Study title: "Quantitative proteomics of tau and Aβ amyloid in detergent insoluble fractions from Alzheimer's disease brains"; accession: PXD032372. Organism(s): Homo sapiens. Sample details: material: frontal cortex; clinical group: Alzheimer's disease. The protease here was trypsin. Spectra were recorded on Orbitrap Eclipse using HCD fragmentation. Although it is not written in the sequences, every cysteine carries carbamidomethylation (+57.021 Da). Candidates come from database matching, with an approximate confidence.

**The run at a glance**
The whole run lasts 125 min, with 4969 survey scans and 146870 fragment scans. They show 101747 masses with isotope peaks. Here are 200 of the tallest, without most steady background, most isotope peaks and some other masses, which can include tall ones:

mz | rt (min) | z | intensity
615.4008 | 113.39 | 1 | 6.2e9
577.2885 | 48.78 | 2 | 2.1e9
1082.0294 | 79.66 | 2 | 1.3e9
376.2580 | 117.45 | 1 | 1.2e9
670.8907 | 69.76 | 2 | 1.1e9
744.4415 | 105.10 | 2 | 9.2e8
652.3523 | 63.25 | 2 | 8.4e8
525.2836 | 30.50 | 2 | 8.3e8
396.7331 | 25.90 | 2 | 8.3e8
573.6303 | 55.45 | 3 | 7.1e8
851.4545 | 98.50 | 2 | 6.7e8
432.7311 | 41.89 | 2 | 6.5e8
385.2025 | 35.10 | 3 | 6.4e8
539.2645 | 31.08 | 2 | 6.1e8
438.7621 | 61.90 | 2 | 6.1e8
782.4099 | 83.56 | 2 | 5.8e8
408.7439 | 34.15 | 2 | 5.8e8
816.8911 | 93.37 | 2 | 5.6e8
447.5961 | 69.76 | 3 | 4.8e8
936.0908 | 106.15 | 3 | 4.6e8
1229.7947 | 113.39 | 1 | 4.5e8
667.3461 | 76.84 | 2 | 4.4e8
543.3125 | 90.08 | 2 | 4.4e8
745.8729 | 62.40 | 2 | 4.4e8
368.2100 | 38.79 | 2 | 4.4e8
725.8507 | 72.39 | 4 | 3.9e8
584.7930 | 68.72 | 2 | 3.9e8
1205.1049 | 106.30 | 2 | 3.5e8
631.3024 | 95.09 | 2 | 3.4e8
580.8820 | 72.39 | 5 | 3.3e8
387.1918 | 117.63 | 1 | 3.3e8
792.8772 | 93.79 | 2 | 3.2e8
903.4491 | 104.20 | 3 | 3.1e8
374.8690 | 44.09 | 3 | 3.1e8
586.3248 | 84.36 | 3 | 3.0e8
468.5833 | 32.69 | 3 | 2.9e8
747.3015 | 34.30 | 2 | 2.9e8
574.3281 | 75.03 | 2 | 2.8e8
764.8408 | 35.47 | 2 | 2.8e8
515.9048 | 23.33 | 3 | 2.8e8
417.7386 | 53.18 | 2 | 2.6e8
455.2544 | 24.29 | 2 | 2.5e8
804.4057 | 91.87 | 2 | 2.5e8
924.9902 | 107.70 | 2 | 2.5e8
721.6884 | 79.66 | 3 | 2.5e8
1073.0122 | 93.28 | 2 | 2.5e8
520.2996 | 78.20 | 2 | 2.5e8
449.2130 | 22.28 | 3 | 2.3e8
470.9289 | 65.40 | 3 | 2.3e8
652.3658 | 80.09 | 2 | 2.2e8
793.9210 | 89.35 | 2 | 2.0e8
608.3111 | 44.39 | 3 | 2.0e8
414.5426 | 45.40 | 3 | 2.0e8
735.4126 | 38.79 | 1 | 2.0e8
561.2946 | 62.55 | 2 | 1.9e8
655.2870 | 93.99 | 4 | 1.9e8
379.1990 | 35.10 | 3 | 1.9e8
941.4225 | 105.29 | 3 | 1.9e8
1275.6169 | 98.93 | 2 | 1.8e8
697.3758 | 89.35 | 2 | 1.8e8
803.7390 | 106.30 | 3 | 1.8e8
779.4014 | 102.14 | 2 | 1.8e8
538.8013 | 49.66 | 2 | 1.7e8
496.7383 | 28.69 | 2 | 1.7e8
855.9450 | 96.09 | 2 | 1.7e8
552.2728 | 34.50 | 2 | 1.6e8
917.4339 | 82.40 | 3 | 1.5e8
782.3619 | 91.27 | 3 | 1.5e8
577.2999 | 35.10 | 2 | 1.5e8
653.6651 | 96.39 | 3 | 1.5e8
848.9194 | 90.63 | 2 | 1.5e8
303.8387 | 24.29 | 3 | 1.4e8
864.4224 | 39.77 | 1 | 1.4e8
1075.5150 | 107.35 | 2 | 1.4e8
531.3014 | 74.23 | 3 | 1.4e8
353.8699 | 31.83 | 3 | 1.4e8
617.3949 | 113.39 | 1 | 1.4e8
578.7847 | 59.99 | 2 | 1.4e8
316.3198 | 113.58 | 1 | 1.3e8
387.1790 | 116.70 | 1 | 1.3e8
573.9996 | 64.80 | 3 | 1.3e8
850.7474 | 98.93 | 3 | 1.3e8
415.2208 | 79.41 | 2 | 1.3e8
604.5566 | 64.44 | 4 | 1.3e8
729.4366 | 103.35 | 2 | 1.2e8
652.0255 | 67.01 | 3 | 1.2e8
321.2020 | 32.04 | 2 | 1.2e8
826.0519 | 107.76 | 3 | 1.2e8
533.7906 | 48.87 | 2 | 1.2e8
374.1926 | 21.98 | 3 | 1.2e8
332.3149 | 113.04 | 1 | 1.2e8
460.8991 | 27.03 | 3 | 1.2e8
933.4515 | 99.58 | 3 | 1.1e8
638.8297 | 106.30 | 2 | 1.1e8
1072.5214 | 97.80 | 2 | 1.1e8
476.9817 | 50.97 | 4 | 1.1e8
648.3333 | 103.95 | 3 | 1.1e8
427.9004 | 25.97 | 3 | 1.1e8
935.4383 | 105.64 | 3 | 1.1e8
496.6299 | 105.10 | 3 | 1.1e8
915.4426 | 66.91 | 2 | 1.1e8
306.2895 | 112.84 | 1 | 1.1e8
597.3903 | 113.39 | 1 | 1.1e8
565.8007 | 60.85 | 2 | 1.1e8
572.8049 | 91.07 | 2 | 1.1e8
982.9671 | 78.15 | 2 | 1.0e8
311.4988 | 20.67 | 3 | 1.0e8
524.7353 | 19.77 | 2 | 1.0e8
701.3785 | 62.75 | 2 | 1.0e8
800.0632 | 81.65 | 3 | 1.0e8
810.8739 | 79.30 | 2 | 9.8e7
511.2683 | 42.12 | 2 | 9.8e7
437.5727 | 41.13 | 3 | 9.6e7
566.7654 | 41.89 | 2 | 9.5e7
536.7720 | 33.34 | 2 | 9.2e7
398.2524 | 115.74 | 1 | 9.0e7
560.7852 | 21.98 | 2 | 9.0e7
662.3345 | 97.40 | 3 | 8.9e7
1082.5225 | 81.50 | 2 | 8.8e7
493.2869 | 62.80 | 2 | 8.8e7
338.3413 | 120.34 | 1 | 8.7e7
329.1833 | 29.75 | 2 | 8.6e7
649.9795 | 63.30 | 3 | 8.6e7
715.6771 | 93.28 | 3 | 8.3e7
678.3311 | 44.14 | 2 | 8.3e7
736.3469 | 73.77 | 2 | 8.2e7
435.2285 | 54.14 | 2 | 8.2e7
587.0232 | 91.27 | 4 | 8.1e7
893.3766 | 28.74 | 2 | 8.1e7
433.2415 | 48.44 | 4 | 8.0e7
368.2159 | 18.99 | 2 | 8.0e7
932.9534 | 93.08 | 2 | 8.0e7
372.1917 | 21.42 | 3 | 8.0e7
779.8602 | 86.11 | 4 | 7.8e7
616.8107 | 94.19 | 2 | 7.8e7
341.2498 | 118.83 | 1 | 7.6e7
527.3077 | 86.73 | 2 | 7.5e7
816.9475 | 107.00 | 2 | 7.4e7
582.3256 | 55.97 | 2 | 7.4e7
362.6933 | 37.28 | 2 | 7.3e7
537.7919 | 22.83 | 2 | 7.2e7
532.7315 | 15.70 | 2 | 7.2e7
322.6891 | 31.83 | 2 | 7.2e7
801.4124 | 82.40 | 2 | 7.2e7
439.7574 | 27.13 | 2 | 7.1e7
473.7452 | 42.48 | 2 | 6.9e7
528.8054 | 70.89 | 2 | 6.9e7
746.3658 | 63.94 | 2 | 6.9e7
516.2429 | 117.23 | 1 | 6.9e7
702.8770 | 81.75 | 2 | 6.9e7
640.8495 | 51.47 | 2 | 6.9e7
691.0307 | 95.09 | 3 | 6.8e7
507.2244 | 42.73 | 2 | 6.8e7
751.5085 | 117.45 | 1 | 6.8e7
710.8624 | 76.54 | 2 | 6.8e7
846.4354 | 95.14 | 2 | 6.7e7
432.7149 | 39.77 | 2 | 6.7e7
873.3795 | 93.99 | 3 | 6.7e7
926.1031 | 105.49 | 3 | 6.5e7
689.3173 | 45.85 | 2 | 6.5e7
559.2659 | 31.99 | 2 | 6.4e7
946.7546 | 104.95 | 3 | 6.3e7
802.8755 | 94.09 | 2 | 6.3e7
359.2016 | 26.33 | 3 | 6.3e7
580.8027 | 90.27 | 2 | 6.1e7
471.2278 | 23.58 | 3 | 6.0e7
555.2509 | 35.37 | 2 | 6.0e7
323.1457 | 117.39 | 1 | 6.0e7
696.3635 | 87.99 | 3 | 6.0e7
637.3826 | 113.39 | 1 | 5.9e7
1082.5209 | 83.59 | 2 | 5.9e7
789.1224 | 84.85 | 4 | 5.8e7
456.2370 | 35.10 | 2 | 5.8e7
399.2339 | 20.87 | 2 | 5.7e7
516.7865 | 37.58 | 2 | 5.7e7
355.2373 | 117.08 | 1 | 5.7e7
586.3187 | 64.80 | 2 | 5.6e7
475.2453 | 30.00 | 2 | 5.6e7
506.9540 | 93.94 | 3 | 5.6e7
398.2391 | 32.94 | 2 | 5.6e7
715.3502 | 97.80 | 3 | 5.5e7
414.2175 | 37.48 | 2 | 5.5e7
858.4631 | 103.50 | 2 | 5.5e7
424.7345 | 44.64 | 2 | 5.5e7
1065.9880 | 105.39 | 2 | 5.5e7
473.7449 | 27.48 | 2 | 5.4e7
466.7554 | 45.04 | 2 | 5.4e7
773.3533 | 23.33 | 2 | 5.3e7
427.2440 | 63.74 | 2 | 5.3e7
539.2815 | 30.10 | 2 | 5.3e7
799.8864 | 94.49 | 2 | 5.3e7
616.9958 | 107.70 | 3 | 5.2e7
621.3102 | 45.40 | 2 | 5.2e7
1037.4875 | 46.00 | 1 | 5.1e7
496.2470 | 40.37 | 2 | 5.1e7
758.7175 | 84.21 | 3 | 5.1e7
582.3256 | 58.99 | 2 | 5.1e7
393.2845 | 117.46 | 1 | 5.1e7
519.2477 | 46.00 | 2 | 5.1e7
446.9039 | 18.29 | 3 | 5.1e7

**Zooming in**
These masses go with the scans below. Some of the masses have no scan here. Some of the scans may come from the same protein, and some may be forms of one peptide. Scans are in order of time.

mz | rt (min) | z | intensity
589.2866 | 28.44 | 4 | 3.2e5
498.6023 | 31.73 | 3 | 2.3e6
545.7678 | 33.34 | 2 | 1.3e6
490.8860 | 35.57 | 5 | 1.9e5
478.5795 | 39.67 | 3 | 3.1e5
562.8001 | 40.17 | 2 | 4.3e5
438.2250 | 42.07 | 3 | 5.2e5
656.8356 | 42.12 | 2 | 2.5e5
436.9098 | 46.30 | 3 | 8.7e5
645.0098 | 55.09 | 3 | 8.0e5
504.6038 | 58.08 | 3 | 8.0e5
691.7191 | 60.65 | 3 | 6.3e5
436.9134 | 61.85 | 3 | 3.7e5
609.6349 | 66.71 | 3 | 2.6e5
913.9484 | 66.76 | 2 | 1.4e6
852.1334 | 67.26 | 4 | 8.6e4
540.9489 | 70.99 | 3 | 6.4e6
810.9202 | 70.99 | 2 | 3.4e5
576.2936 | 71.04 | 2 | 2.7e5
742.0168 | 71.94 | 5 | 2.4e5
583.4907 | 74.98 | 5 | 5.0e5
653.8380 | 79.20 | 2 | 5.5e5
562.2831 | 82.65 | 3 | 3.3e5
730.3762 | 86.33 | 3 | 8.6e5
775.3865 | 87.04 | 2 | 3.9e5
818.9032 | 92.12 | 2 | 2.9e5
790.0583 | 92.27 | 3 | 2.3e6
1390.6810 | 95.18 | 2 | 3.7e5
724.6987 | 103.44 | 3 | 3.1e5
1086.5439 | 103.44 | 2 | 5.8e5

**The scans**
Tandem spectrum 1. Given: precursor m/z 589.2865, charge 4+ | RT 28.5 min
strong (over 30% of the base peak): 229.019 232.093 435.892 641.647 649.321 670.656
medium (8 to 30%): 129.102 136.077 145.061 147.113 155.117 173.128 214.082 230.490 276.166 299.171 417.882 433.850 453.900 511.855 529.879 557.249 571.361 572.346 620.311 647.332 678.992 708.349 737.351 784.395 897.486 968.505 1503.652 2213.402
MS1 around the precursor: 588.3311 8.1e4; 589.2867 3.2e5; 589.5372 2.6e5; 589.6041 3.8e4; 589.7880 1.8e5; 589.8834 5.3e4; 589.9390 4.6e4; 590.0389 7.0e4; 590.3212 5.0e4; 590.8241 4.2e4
First choice: SGSISGM[+15.9949]AGGR[+14.0157]GSGGHALHAGSEGVK [outside chance]
Source protein: Caskin-1 (CASKIN1, Q8WXD9), if the peptide is right
Matched peaks: 147.11 y1, 647.33 y7, 784.40 y8, 897.49 y9, 968.51 y10, 670.66 y22(3+), 708.35 y23(3+), 737.35 y24(3+), 145.06 b2, 232.09 b3, 129.10 y1-H2O, 214.08 b3-H2O

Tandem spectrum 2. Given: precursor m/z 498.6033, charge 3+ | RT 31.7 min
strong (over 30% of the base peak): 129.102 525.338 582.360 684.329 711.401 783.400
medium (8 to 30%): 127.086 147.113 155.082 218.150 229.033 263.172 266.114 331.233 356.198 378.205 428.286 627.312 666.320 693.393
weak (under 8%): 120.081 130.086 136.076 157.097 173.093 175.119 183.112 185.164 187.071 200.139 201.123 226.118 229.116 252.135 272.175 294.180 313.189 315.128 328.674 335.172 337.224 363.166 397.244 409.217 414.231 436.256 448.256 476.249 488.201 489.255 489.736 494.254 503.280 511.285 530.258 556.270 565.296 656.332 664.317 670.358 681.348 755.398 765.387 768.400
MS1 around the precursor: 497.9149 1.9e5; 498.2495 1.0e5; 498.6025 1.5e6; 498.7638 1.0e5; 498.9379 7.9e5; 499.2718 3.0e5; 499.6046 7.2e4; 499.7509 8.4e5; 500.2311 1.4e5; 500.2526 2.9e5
First choice: GPSKGEAGVEGPPLAK [secure]
Source protein: Caskin-1 (CASKIN1, Q8WXD9)
Matched peaks: 147.11 y1, 218.15 y2, 331.23 y3, 428.29 y4, 525.34 y5, 263.17 y5(2+), 582.36 y6, 711.40 y7, 670.36 y14(2+), 155.08 b2, 556.27 b6, 627.31 b7, 684.33 b8, 783.40 b9, 129.10 y1-H2O, 130.09 y1-NH3, 200.14 y2-H2O, 201.12 y2-NH3, 693.39 y7-H2O, 409.22 b5-H2O, 666.32 b8-H2O, 765.39 b9-H2O, 127.09 a2, 656.33 a8, 157.10 internal GV, 187.07 internal GE, 229.12 internal VE, 252.14 internal GPP, 313.19 internal PSK, 315.13 internal GEAG

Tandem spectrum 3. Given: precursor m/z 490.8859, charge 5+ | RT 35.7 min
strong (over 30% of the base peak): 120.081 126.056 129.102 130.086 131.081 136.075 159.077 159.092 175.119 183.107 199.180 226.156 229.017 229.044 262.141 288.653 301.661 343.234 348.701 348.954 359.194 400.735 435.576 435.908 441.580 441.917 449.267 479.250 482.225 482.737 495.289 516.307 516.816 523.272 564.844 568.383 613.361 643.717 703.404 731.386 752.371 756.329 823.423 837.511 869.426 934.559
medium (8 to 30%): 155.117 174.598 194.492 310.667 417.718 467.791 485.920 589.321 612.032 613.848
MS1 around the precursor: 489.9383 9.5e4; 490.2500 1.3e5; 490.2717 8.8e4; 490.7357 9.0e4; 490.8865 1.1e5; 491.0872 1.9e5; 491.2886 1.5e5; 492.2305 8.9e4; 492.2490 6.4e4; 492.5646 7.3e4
First choice: RAHGTPPPVSPKPPPPPTAPKPVK [probable]
Source protein: Caskin-1 (CASKIN1, Q8WXD9)
Matched peaks: 343.23 y3, 568.38 y5, 837.51 y8, 934.56 y9, 467.79 y9(2+), 516.31 y10(2+), 564.84 y11(2+), 613.36 y12(2+), 183.11 b3(2+), 523.27 b5, 262.14 b5(2+), 310.67 b6(2+), 359.19 b7(2+), 441.58 b13(3+), 703.40 b21(3+), 129.10 y1-H2O, 130.09 y1-NH3, 301.66 b6-H2O(2+), 495.29 internal PTAPK, 441.92 b13(3+) M+1

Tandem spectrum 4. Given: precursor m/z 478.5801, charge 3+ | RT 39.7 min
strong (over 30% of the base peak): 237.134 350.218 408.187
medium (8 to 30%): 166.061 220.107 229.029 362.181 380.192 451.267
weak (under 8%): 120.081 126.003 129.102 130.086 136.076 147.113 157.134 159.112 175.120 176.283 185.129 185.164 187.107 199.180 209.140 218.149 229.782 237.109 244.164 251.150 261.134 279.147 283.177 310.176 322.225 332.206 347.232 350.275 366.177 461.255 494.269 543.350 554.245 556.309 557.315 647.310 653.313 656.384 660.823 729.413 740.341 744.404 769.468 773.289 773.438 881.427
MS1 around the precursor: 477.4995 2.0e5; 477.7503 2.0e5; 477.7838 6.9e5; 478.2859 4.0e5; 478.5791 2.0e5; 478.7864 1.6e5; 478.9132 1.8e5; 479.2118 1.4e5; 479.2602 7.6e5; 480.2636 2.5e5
First choice: HKLDVTSVEDYK [probable]
Source protein: T-complex protein 1 subunit epsilon (CCT5, P48643)
Matched peaks: 147.11 y1, 310.18 y2, 554.25 y4, 653.31 y5, 740.34 y6, 494.27 b4, 129.10 y1-H2O, 130.09 y1-NH3, 136.08 immonium Y

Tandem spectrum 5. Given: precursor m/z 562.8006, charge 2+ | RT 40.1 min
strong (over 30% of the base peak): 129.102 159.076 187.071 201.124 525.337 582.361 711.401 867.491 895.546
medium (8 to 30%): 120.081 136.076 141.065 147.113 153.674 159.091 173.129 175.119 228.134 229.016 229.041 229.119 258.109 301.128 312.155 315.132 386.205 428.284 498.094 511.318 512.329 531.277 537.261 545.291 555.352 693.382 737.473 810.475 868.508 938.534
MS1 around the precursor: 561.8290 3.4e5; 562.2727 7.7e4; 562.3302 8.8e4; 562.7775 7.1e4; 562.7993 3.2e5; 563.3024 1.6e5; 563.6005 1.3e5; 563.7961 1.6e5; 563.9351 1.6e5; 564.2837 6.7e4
Compared with scan 2, the neutral mass is about 369.20 Da lighter. The peaks in common include that scan's y1, y4, y5, y6 and y7. Shifted by that mass: scan 2's b6 to 187.07 (b2 here), b7 to 258.11 (b3 here), b8 to 315.13 (b4 here).
First choice: GEAGVEGPPLAK [secure]
Source protein: Caskin-1 (CASKIN1, Q8WXD9)
Matched peaks: 147.11 y1, 428.28 y4, 525.34 y5, 582.36 y6, 711.40 y7, 810.48 y8, 867.49 y9, 938.53 y10, 187.07 b2, 258.11 b3, 315.13 b4, 129.10 y1-H2O, 201.12 y2-NH3, 693.38 y7-H2O, 159.08 a2, 228.13 internal AGV, 229.12 internal VE

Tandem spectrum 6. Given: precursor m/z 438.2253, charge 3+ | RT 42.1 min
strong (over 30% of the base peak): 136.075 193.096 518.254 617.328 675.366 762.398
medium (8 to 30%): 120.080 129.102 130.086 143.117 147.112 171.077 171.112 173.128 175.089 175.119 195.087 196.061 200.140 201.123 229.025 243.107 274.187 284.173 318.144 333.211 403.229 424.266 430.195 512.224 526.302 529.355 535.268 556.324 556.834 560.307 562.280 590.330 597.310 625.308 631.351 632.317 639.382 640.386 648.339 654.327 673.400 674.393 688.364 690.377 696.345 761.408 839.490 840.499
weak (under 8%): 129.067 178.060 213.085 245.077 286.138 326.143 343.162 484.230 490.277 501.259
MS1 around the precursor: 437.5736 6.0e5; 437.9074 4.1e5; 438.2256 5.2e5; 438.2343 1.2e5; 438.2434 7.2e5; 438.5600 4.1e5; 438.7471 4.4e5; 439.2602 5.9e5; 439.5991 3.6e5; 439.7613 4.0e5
First choice: GHPGYIAVDEVR [secure]
Source protein: Receptor-type tyrosine-protein phosphatase T (PTPRT, O14522)
Matched peaks: 175.12 y1, 274.19 y2, 403.23 y3, 518.25 y4, 617.33 y5, 688.36 y6, 195.09 b2, 512.22 b5, 625.31 b6, 696.35 b7, 484.23 a5, 597.31 a6, 286.14 internal AVD, 318.14 internal PGY, 136.08 immonium Y

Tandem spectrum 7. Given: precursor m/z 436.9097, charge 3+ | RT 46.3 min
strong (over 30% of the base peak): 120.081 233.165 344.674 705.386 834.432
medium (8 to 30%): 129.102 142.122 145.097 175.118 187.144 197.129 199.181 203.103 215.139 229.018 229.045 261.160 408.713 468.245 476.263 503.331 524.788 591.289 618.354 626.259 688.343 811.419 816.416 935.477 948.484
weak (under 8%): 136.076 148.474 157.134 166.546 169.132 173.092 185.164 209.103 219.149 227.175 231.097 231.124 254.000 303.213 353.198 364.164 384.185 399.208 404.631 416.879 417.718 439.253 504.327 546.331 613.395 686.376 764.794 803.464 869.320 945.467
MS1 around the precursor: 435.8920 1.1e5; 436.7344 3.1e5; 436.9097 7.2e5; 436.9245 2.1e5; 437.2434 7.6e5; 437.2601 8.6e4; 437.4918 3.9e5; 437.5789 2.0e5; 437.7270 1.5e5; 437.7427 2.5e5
First choice: FILTESDTVKR [secure]
Source protein: Caskin-1 (CASKIN1, Q8WXD9)
Matched peaks: 175.12 y1, 303.21 y2, 503.33 y4, 618.35 y5, 705.39 y6, 353.20 y6(2+), 834.43 y7, 417.72 y7(2+), 935.48 y8, 468.25 y8(2+), 524.79 y9(2+), 261.16 b2, 816.42 y7-H2O, 408.71 y7-H2O(2+), 233.17 a2, 187.14 internal LT-CO, 197.13 internal LT-H2O, 199.18 internal IL-CO, 203.10 internal TE-CO, 215.14 internal LT, 227.18 internal IL, 231.10 internal TE, 120.08 immonium F

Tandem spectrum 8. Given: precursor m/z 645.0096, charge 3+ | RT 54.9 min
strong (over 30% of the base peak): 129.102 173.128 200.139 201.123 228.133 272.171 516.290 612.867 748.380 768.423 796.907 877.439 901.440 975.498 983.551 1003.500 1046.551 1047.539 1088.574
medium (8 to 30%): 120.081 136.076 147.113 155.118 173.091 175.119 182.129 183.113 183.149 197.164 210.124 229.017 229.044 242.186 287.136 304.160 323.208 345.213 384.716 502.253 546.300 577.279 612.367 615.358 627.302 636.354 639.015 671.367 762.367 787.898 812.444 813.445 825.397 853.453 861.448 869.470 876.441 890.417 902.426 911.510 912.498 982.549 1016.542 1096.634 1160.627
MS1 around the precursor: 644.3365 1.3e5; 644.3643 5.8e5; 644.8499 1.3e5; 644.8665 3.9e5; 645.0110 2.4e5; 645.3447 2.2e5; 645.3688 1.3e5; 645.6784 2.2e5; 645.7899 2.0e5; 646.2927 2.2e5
First choice: QVLPPGTSHFTPPQTPTK [secure]
Source protein: Caskin-1 (CASKIN1, Q8WXD9)
Matched peaks: 147.11 y1, 345.21 y3, 671.37 y6, 768.42 y7, 384.72 y7(2+), 869.47 y8, 1016.54 y9, 748.38 y14(2+), 796.91 y15(2+), 853.45 y16(2+), 228.13 b2, 129.10 y1-H2O, 787.90 y15-H2O(2+), 210.12 b2-H2O, 323.21 b3-H2O, 1046.55 b10-H2O, 200.14 a2, 120.08 immonium F

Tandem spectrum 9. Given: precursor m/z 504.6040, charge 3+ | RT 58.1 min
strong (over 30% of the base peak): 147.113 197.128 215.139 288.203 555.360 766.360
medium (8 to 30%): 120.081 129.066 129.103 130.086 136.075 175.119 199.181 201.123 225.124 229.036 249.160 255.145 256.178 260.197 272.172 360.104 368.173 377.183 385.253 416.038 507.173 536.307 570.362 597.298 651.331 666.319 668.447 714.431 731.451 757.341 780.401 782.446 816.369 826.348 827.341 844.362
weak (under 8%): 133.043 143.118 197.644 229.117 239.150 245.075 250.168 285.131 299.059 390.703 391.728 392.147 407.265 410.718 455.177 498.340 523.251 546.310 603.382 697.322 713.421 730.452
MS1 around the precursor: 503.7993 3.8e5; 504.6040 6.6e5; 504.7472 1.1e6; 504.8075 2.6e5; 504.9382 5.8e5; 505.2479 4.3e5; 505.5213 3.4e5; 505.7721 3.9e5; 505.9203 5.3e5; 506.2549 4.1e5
First choice: VRPEDCSIGLLPR [secure]
Source protein: Receptor-type tyrosine-protein phosphatase T (PTPRT, O14522)
Matched peaks: 175.12 y1, 272.17 y2, 385.25 y3, 498.34 y4, 555.36 y5, 668.45 y6, 256.18 b2, 597.30 b5, 844.36 b7, 255.15 y2-NH3, 239.15 b2-NH3, 120.08 b2-NH3(2+), 826.35 b7-H2O, 827.34 b7-NH3, 816.37 a7, 133.04 immonium C(cam)

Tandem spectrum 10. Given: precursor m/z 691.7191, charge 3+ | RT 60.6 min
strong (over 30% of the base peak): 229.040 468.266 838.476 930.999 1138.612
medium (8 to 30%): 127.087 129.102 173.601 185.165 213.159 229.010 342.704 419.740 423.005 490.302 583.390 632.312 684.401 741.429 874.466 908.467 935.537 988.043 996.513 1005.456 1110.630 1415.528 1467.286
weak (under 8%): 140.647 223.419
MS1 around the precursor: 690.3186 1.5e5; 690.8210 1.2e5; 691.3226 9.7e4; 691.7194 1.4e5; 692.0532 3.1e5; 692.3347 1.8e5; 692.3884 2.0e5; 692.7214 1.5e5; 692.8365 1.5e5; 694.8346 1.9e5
First choice: VLLTRPGEGGTGPPGPPLTTR [probable]
Source protein: Receptor-type tyrosine-protein phosphatase T (PTPRT, O14522)
Matched peaks: 490.30 y4, 684.40 y6, 342.70 y6(2+), 741.43 y7, 838.48 y8, 419.74 y8(2+), 935.54 y9, 468.27 y9(2+), 874.47 y18(2+), 931.00 y19(2+), 213.16 b2, 583.39 b5, 1138.61 b12, 185.17 a2, 1110.63 a12

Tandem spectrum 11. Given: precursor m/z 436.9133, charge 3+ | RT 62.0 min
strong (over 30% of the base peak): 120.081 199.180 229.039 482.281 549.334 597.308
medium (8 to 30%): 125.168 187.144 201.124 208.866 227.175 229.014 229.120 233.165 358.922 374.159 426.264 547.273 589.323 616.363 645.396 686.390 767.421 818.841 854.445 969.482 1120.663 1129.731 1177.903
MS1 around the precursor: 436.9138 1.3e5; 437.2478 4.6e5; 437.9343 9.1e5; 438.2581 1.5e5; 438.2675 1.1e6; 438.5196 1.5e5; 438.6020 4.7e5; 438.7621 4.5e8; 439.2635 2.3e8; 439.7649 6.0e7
First choice: LLLDSGIN[+0.9840]AHVR [secure]
Source protein: Caskin-1 (CASKIN1, Q8WXD9)
Matched peaks: 482.28 y4, 597.31 y5, 767.42 y7, 854.45 y8, 969.48 y9, 227.18 b2, 589.32 y11-H2O(2+), 199.18 a2

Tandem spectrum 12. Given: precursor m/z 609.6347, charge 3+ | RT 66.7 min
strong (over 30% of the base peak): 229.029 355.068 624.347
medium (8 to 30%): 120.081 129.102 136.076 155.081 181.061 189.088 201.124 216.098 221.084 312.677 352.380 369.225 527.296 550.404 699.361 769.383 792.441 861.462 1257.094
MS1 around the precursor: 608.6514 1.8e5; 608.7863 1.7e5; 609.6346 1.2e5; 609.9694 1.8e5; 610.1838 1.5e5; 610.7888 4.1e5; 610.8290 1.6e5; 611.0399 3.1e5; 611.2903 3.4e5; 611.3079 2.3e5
First choice: SQEYLLDEGPAPGTPPR [probable]
Source protein: Caskin-1 (CASKIN1, Q8WXD9)
Matched peaks: 369.23 y3, 527.30 y5, 624.35 y6, 312.68 y6(2+), 792.44 y8, 216.10 b2, 136.08 immonium Y

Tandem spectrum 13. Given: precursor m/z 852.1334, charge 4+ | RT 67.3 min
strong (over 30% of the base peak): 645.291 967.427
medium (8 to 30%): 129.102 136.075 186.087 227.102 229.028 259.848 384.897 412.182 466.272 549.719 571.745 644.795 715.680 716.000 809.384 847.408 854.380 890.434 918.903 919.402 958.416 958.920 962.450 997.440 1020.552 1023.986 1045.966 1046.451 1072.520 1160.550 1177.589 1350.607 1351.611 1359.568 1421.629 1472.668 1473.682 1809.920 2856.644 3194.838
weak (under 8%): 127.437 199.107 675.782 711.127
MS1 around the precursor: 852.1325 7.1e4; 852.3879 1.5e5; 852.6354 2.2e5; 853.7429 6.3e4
First choice: GQGYGFKEEYEALPEGQTASWDTAKEDENR [probable]
Source protein: Receptor-type tyrosine-protein phosphatase T (PTPRT, O14522)
Matched peaks: 962.45 y8, 1350.61 y11, 1421.63 y12, 854.38 y15(2+), 918.90 y16(2+), 967.43 y17(2+), 645.29 y17(3+), 1023.99 y18(2+), 186.09 b2, 1359.57 b12, 1472.67 b13, 958.92 y17-NH3(2+), 571.75 b10-NH3(2+), 199.11 internal PE-CO, 227.10 internal PE, 412.18 internal PEGQ, 136.08 immonium Y, 919.40 y16(2+) M+1, 1351.61 y11 M+1, 1473.68 b13 M+1

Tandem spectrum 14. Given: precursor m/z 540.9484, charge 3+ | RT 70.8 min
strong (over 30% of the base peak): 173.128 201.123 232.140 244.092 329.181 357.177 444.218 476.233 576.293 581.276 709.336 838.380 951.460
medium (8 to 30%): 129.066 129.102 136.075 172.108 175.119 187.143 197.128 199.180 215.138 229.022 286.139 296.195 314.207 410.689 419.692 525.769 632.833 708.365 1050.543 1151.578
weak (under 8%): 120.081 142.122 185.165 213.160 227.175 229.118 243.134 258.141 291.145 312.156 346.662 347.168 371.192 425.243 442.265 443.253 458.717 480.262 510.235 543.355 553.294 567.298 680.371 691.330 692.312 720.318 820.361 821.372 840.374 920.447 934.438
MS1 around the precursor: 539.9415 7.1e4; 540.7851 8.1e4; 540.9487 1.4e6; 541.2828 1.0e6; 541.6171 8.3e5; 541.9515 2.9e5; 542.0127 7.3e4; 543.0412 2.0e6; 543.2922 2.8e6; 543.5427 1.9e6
First choice: AGDIITVLEQHPDGR [secure]
Source protein: Caskin-1 (CASKIN1, Q8WXD9)
Matched peaks: 175.12 y1, 232.14 y2, 347.17 y3, 444.22 y4, 581.28 y5, 291.15 y5(2+), 709.34 y6, 838.38 y7, 419.69 y7(2+), 951.46 y8, 476.23 y8(2+), 525.77 y9(2+), 1151.58 y10, 576.29 y10(2+), 632.83 y11(2+), 129.07 b2, 244.09 b3, 357.18 b4, 691.33 y6-H2O, 692.31 y6-NH3, 346.66 y6-NH3(2+), 820.36 y7-H2O, 410.69 y7-H2O(2+), 934.44 y8-NH3, 680.37 y12-H2O(2+), 553.29 b6-H2O, 329.18 a4, 173.13 internal TV-CO, 185.17 internal VL-CO, 187.14 internal IT-CO, 197.13 internal IT-H2O, 199.18 internal II-CO, 201.12 internal TV, 213.16 internal VL, 215.14 internal IT, 227.18 internal II, 229.12 internal DI, 243.13 internal LE, 286.14 internal GDI, 296.20 internal ITV-H2O, 314.21 internal ITV, 371.19 internal LEQ

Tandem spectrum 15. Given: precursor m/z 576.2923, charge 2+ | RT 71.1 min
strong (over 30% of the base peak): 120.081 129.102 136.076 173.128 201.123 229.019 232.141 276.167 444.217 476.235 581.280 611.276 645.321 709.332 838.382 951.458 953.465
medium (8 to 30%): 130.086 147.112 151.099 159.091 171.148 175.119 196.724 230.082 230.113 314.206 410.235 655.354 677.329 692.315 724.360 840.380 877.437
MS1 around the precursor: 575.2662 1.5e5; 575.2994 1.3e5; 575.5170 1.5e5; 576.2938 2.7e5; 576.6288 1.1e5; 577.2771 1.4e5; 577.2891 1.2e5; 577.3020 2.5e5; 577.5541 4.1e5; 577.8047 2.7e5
Relative to scan 14, this peptide measures about 469.25 Da lighter. Shared peaks include scan 14's y1, y2, y4, y5, y6, y7, y8 and y8(2+).
First choice: TVLEQHPDGR [secure]
Source protein: Caskin-1 (CASKIN1, Q8WXD9) (or a close relative)
Matched peaks: 175.12 y1, 232.14 y2, 444.22 y4, 581.28 y5, 709.33 y6, 838.38 y7, 951.46 y8, 476.24 y8(2+), 201.12 b2, 314.21 b3, 692.32 y6-NH3, 173.13 a2

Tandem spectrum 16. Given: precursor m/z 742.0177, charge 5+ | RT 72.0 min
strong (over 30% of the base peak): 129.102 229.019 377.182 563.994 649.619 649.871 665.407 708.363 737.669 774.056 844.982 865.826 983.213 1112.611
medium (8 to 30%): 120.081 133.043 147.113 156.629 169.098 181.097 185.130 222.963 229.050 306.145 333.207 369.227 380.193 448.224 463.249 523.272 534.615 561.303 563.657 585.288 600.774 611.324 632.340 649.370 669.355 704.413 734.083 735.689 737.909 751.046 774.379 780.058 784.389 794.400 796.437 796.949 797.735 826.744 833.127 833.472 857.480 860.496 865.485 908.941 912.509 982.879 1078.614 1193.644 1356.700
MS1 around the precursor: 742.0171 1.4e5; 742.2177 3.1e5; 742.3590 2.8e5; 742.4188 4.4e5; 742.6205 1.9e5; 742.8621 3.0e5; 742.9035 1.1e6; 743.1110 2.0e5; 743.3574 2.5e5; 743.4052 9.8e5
First choice: [-17.0265]-QPPAALAKPPGTPPSLGASPAKPPSPGAPALHVPAKPPR [probable]
Source protein: Caskin-1 (CASKIN1, Q8WXD9)
Matched peaks: 369.23 y3, 665.41 y6, 333.21 y6(2+), 704.41 y14(2+), 844.98 y17(2+), 563.66 y17(3+), 734.08 y23(3+), 865.49 y27(3+), 982.88 y31(3+), 306.15 b3, 377.18 b4, 448.22 b5, 561.30 b6, 632.34 b7, 857.48 b9, 1112.61 b12, 181.10 a2, 563.99 y17(3+) M+1, 865.83 y27(3+) M+1, 983.21 y31(3+) M+1

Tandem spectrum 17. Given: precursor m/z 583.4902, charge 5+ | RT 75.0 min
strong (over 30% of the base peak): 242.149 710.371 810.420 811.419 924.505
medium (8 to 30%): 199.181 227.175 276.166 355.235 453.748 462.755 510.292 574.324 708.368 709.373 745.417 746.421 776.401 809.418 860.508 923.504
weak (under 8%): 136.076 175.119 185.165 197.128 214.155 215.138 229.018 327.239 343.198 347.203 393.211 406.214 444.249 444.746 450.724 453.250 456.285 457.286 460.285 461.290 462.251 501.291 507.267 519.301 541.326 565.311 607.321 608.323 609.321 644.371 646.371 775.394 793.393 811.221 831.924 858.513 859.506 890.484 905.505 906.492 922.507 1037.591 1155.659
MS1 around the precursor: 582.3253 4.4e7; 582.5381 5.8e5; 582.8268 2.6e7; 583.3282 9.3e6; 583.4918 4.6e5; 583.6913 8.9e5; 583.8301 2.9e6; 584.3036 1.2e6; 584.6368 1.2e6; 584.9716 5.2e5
First choice: LLVLDGDPHSDYINANYIDGYHRPR [uncertain]
Source protein: Receptor-type tyrosine-protein phosphatase T (PTPRT, O14522), if the peptide is right
Matched peaks: 175.12 y1, 393.21 y6(2+), 450.72 y7(2+), 507.27 y8(2+), 227.18 b2, 199.18 a2, 136.08 immonium Y
Probably mixed in: GAILTTM[+15.9949]LATR (2+), giving 242.15 b3, 276.17 y2, 347.20 y3, 355.24 b4, 456.29 b5, 460.29 y4, 607.32 y5, 708.37 y6, 809.42 y7, 922.51 y8

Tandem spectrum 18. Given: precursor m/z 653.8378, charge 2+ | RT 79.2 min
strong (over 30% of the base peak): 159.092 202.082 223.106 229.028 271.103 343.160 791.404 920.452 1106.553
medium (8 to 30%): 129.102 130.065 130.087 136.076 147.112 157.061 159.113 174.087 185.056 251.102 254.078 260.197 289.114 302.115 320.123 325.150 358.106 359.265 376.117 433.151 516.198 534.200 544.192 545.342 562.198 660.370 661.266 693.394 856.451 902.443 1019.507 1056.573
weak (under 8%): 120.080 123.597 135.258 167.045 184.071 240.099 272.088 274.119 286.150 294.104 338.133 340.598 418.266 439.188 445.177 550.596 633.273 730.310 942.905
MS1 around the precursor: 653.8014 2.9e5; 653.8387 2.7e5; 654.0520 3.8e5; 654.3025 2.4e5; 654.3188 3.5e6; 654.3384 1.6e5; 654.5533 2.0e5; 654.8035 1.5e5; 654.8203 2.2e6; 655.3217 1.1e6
First choice: SYSIYFQALSK [secure]
Source protein: Receptor-type tyrosine-protein phosphatase T (PTPRT, O14522)
Matched peaks: 147.11 y1, 418.27 y4, 693.39 y6, 856.45 y7, 1056.57 y9, 251.10 b2, 338.13 b3, 129.10 y1-H2O, 130.09 y1-NH3, 320.12 b3-H2O, 223.11 a2, 120.08 immonium F, 136.08 immonium Y
Probably mixed in: SNSVEMDWVLK (2+), giving 202.08 b2, 260.20 y2, 289.11 b3, 359.27 y3, 545.34 y4, 660.37 y5, 791.40 y6, 920.45 y7, 1106.55 y9

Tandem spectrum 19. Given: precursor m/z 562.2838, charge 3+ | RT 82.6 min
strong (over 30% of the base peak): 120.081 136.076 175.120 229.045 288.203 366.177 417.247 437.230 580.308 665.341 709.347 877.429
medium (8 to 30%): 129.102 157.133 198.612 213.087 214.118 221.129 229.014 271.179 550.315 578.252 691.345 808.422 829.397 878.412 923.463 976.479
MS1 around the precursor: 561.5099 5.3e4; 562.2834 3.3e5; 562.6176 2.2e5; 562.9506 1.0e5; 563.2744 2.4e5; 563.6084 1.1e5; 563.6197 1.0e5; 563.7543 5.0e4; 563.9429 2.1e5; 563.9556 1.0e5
First choice: LWHLDPDVEYEIR [secure]
Source protein: Receptor-type tyrosine-protein phosphatase T (PTPRT, O14522)
Matched peaks: 175.12 y1, 288.20 y2, 417.25 y3, 580.31 y4, 709.35 y5, 808.42 y6, 437.23 b3, 550.32 b4, 665.34 b5, 877.43 b7, 976.48 b8, 271.18 y2-NH3, 691.35 y5-H2O, 213.09 internal DP, 366.18 internal HLD, 136.08 immonium Y

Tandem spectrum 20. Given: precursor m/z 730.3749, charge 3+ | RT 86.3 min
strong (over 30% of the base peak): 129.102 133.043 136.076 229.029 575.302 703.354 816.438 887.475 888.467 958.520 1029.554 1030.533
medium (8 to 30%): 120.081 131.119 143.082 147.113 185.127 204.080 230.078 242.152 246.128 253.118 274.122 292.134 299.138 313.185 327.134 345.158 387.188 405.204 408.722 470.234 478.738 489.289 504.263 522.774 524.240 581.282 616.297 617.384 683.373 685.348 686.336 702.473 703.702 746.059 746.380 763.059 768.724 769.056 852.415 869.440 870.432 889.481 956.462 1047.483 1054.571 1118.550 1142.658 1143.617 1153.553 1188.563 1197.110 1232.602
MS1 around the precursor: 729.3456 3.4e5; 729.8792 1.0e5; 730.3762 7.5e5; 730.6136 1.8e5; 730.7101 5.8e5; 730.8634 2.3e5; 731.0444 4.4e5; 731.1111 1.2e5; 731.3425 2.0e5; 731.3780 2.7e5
First choice: QKLEETSACLAAALQAVEEK [secure]
Source protein: Caskin-1 (CASKIN1, Q8WXD9)
Matched peaks: 147.11 y1, 405.20 y3, 504.26 y4, 575.30 y5, 703.35 y6, 816.44 y7, 408.72 y7(2+), 887.48 y8, 958.52 y9, 1029.55 y10, 1142.66 y11, 1047.48 b9, 524.24 b9(2+), 616.30 b11(2+), 129.10 y1-H2O, 387.19 y3-H2O, 685.35 y6-H2O, 686.34 y6-NH3, 869.44 b8-H2O, 870.43 b8-NH3, 143.08 internal AA, 185.13 internal LA, 246.13 internal CL-CO, 274.12 internal CL, 313.19 internal ALQ, 345.16 internal ACL, 133.04 immonium C(cam)

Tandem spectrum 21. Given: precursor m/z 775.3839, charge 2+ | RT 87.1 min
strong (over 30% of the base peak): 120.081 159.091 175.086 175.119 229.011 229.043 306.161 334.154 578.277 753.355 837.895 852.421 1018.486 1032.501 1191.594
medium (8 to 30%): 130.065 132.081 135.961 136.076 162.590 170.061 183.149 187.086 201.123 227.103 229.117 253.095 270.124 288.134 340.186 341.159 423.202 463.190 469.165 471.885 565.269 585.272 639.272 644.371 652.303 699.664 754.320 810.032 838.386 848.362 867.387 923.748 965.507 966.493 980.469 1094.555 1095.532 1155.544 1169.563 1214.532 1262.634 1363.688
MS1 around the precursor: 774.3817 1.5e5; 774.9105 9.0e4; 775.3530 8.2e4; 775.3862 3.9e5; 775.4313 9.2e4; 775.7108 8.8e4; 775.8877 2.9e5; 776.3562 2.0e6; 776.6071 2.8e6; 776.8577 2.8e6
First choice: WTAPELVTSFQDR [secure]
Source protein: Serine/threonine-protein kinase LMTK2 (LMTK2, Q8IWU2)
Matched peaks: 175.12 y1, 565.27 y4, 652.30 y5, 753.36 y6, 852.42 y7, 965.51 y8, 1094.56 y9, 1191.59 y10, 1262.63 y11, 1363.69 y12, 288.13 b2, 585.27 b5, 270.12 b2-H2O, 341.16 b3-H2O, 340.19 internal PEL, 120.08 immonium F, 159.09 immonium W

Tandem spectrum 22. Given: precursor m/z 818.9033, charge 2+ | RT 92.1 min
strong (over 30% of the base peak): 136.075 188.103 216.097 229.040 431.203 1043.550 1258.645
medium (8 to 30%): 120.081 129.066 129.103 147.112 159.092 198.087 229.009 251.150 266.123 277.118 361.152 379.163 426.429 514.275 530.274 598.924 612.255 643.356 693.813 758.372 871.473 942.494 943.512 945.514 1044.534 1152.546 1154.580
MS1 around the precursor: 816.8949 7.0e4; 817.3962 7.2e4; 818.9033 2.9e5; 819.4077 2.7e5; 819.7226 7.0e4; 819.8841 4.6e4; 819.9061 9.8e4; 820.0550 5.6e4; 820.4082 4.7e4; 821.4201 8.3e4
First choice: NTYSQTALDIVHQF [secure]
Source protein: Caskin-1 (CASKIN1, Q8WXD9)
Matched peaks: 431.20 y3, 530.27 y4, 643.36 y5, 758.37 y6, 871.47 y7, 942.49 y8, 1043.55 y9, 1258.65 y11, 216.10 b2, 379.16 b3, 277.12 y2-NH3, 1154.58 y10-NH3, 198.09 b2-H2O, 361.15 b3-H2O, 188.10 a2, 266.12 internal HQ, 120.08 immonium F, 136.08 immonium Y

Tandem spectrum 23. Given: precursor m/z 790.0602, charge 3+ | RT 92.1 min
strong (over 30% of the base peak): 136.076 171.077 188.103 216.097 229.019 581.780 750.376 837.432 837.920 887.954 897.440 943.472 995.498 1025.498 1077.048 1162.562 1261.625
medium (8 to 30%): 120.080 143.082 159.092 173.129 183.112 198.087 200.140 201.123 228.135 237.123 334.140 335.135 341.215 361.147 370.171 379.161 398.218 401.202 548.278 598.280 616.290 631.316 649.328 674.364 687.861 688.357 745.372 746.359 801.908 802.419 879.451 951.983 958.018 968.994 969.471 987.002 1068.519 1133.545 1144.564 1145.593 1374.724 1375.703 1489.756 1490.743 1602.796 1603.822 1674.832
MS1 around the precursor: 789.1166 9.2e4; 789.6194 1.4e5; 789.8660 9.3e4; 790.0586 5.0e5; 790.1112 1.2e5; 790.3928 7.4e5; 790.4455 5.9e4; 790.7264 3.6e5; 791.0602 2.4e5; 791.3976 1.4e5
Compared with scan 22, the neutral mass is about 731.37 Da heavier. Recurring here: scan 22's b2 and b3. Moved by the same mass: scan 22's y3 to 1162.56 (y10 here), y4 to 1261.63 (y11 here), y5 to 1374.72 (y12 here), y6 to 1489.76 (y13 here).
First choice: NTYSQTALDIVHQFTTSQASR [probable]
Source protein: Caskin-1 (CASKIN1, Q8WXD9)
Matched peaks: 548.28 y5, 649.33 y6, 750.38 y7, 897.44 y8, 1025.50 y9, 1162.56 y10, 581.78 y10(2+), 1261.63 y11, 631.32 y11(2+), 1374.72 y12, 687.86 y12(2+), 1489.76 y13, 745.37 y13(2+), 1602.80 y14, 801.91 y14(2+), 837.43 y15(2+), 887.95 y16(2+), 951.98 y17(2+), 995.50 y18(2+), 1077.05 y19(2+), 216.10 b2, 379.16 b3, 1144.56 y10-H2O, 879.45 y16-NH3(2+), 943.47 y17-NH3(2+), 987.00 y18-NH3(2+), 1068.52 y19-NH3(2+), 198.09 b2-H2O, 361.15 b3-H2O, 188.10 a2, 401.20 internal TALD, 120.08 immonium F, 136.08 immonium Y, 688.36 y12(2+) M+1

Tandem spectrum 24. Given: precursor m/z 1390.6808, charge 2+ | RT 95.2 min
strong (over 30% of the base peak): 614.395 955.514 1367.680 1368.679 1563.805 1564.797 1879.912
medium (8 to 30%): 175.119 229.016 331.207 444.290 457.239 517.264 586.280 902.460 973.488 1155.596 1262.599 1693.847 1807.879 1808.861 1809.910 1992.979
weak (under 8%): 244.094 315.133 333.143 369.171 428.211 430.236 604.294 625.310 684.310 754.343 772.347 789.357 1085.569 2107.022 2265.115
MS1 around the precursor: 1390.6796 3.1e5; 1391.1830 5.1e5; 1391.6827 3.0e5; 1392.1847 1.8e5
First choice: SSSALASANLADEPVPDAEPEDGLLGVR [probable]
Source protein: Caskin-1 (CASKIN1, Q8WXD9)
Matched peaks: 175.12 y1, 331.21 y3, 444.29 y4, 614.40 y6, 955.51 y9, 1155.60 y11, 1367.68 y13, 1563.81 y15, 1807.88 y17, 333.14 b4, 517.26 b6, 604.29 b7, 902.46 b10, 973.49 b11, 244.09 b3-H2O, 315.13 b4-H2O, 428.21 b5-H2O, 586.28 b7-H2O, 772.35 b9-NH3, 1368.68 y13 M+1

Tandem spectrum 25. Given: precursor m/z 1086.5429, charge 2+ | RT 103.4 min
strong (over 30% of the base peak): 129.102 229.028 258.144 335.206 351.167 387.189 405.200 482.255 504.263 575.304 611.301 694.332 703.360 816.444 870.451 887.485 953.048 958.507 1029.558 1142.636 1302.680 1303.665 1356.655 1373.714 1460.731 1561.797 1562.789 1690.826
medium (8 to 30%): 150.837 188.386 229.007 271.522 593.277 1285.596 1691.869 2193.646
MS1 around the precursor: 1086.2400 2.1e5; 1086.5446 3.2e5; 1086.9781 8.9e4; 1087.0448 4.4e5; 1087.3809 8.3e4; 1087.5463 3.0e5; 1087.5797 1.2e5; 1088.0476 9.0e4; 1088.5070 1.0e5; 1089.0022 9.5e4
Against scan 20, the neutral mass is about 17.03 Da lighter. Recurring here: that scan's y4, y5, y6, y7, y8, y9, y10 and y11.
First choice: [-17.0265]-QKLEETSACLAAALQAVEEK [secure]
Source protein: Caskin-1 (CASKIN1, Q8WXD9)
Matched peaks: 405.20 y3, 504.26 y4, 575.30 y5, 703.36 y6, 816.44 y7, 887.49 y8, 958.51 y9, 1029.56 y10, 1142.64 y11, 1302.68 y12, 1373.71 y13, 1460.73 y14, 1561.80 y15, 1690.83 y16, 482.26 b4, 611.30 b5, 1285.60 b12, 1356.66 b13, 129.10 y1-H2O, 258.14 y2-H2O, 387.19 y3-H2O, 870.45 y8-NH3, 335.21 b3-H2O, 694.33 b6-H2O, 1562.79 y15 M+1

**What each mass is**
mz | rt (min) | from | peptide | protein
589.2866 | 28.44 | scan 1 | SGSISGM[+15.9949]AGGR[+14.0157]GSGGHALHAGSEGVK (only a guess) | CASKIN1, if the peptide is right
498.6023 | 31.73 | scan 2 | GPSKGEAGVEGPPLAK | CASKIN1
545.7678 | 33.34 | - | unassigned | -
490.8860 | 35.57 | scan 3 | RAHGTPPPVSPKPPPPPTAPKPVK | CASKIN1
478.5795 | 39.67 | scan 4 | HKLDVTSVEDYK | CCT5
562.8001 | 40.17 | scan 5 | GEAGVEGPPLAK | CASKIN1
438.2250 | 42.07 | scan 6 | GHPGYIAVDEVR | PTPRT
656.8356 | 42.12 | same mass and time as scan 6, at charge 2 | GHPGYIAVDEVR | PTPRT
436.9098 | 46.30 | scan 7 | FILTESDTVKR | CASKIN1
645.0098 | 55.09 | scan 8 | QVLPPGTSHFTPPQTPTK | CASKIN1
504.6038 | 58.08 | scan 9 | VRPEDCSIGLLPR | PTPRT
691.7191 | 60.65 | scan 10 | VLLTRPGEGGTGPPGPPLTTR | PTPRT
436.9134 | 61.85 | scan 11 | LLLDSGIN[+0.9840]AHVR | CASKIN1
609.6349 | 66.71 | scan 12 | SQEYLLDEGPAPGTPPR | CASKIN1
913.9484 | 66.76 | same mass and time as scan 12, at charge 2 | SQEYLLDEGPAPGTPPR | CASKIN1
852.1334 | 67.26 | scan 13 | GQGYGFKEEYEALPEGQTASWDTAKEDENR | PTPRT
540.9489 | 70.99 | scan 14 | AGDIITVLEQHPDGR | CASKIN1
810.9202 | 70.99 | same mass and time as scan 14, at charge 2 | AGDIITVLEQHPDGR | CASKIN1
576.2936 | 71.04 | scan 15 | TVLEQHPDGR | CASKIN1 (or a close relative)
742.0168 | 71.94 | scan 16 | [-17.0265]-QPPAALAKPPGTPPSLGASPAKPPSPGAPALHVPAKPPR | CASKIN1
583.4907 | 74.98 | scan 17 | LLVLDGDPHSDYINANYIDGYHRPR (uncertain) | PTPRT, if the peptide is right
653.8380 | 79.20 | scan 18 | SYSIYFQALSK | PTPRT
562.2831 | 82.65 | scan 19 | LWHLDPDVEYEIR | PTPRT
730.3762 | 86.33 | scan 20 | QKLEETSACLAAALQAVEEK | CASKIN1
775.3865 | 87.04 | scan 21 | WTAPELVTSFQDR | LMTK2
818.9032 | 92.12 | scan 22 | NTYSQTALDIVHQF | CASKIN1
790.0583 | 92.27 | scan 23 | NTYSQTALDIVHQFTTSQASR | CASKIN1
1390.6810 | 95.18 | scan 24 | SSSALASANLADEPVPDAEPEDGLLGVR | CASKIN1
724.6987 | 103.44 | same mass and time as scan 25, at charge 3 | [-17.0265]-QKLEETSACLAAALQAVEEK | CASKIN1
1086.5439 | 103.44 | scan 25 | [-17.0265]-QKLEETSACLAAALQAVEEK | CASKIN1

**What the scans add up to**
- Scans 2, 3, 5, 7, 8, 11, 12, 14, 15, 16, 20, 22, 23, 24 and 25: 14 peptides of Caskin-1 (CASKIN1, Q8WXD9). These scans cover residues 239-271, 305-319, 724-740, 765-782, 953-980, 1102-1117, 1140-1150, 1262-1285, 1306-1344 and 1371-1390 of its 1431 residues. 1 of the peptides could also come from a close relative. Scan 1 may belong here too.
- Scans 6, 9, 10, 13, 18 and 19: 6 peptides of Receptor-type tyrosine-protein phosphatase T (PTPRT, O14522). These scans cover residues 172-183, 347-380, 700-710, 884-913 and 1189-1201 of its 1441 residues. Scan 17 may belong here too.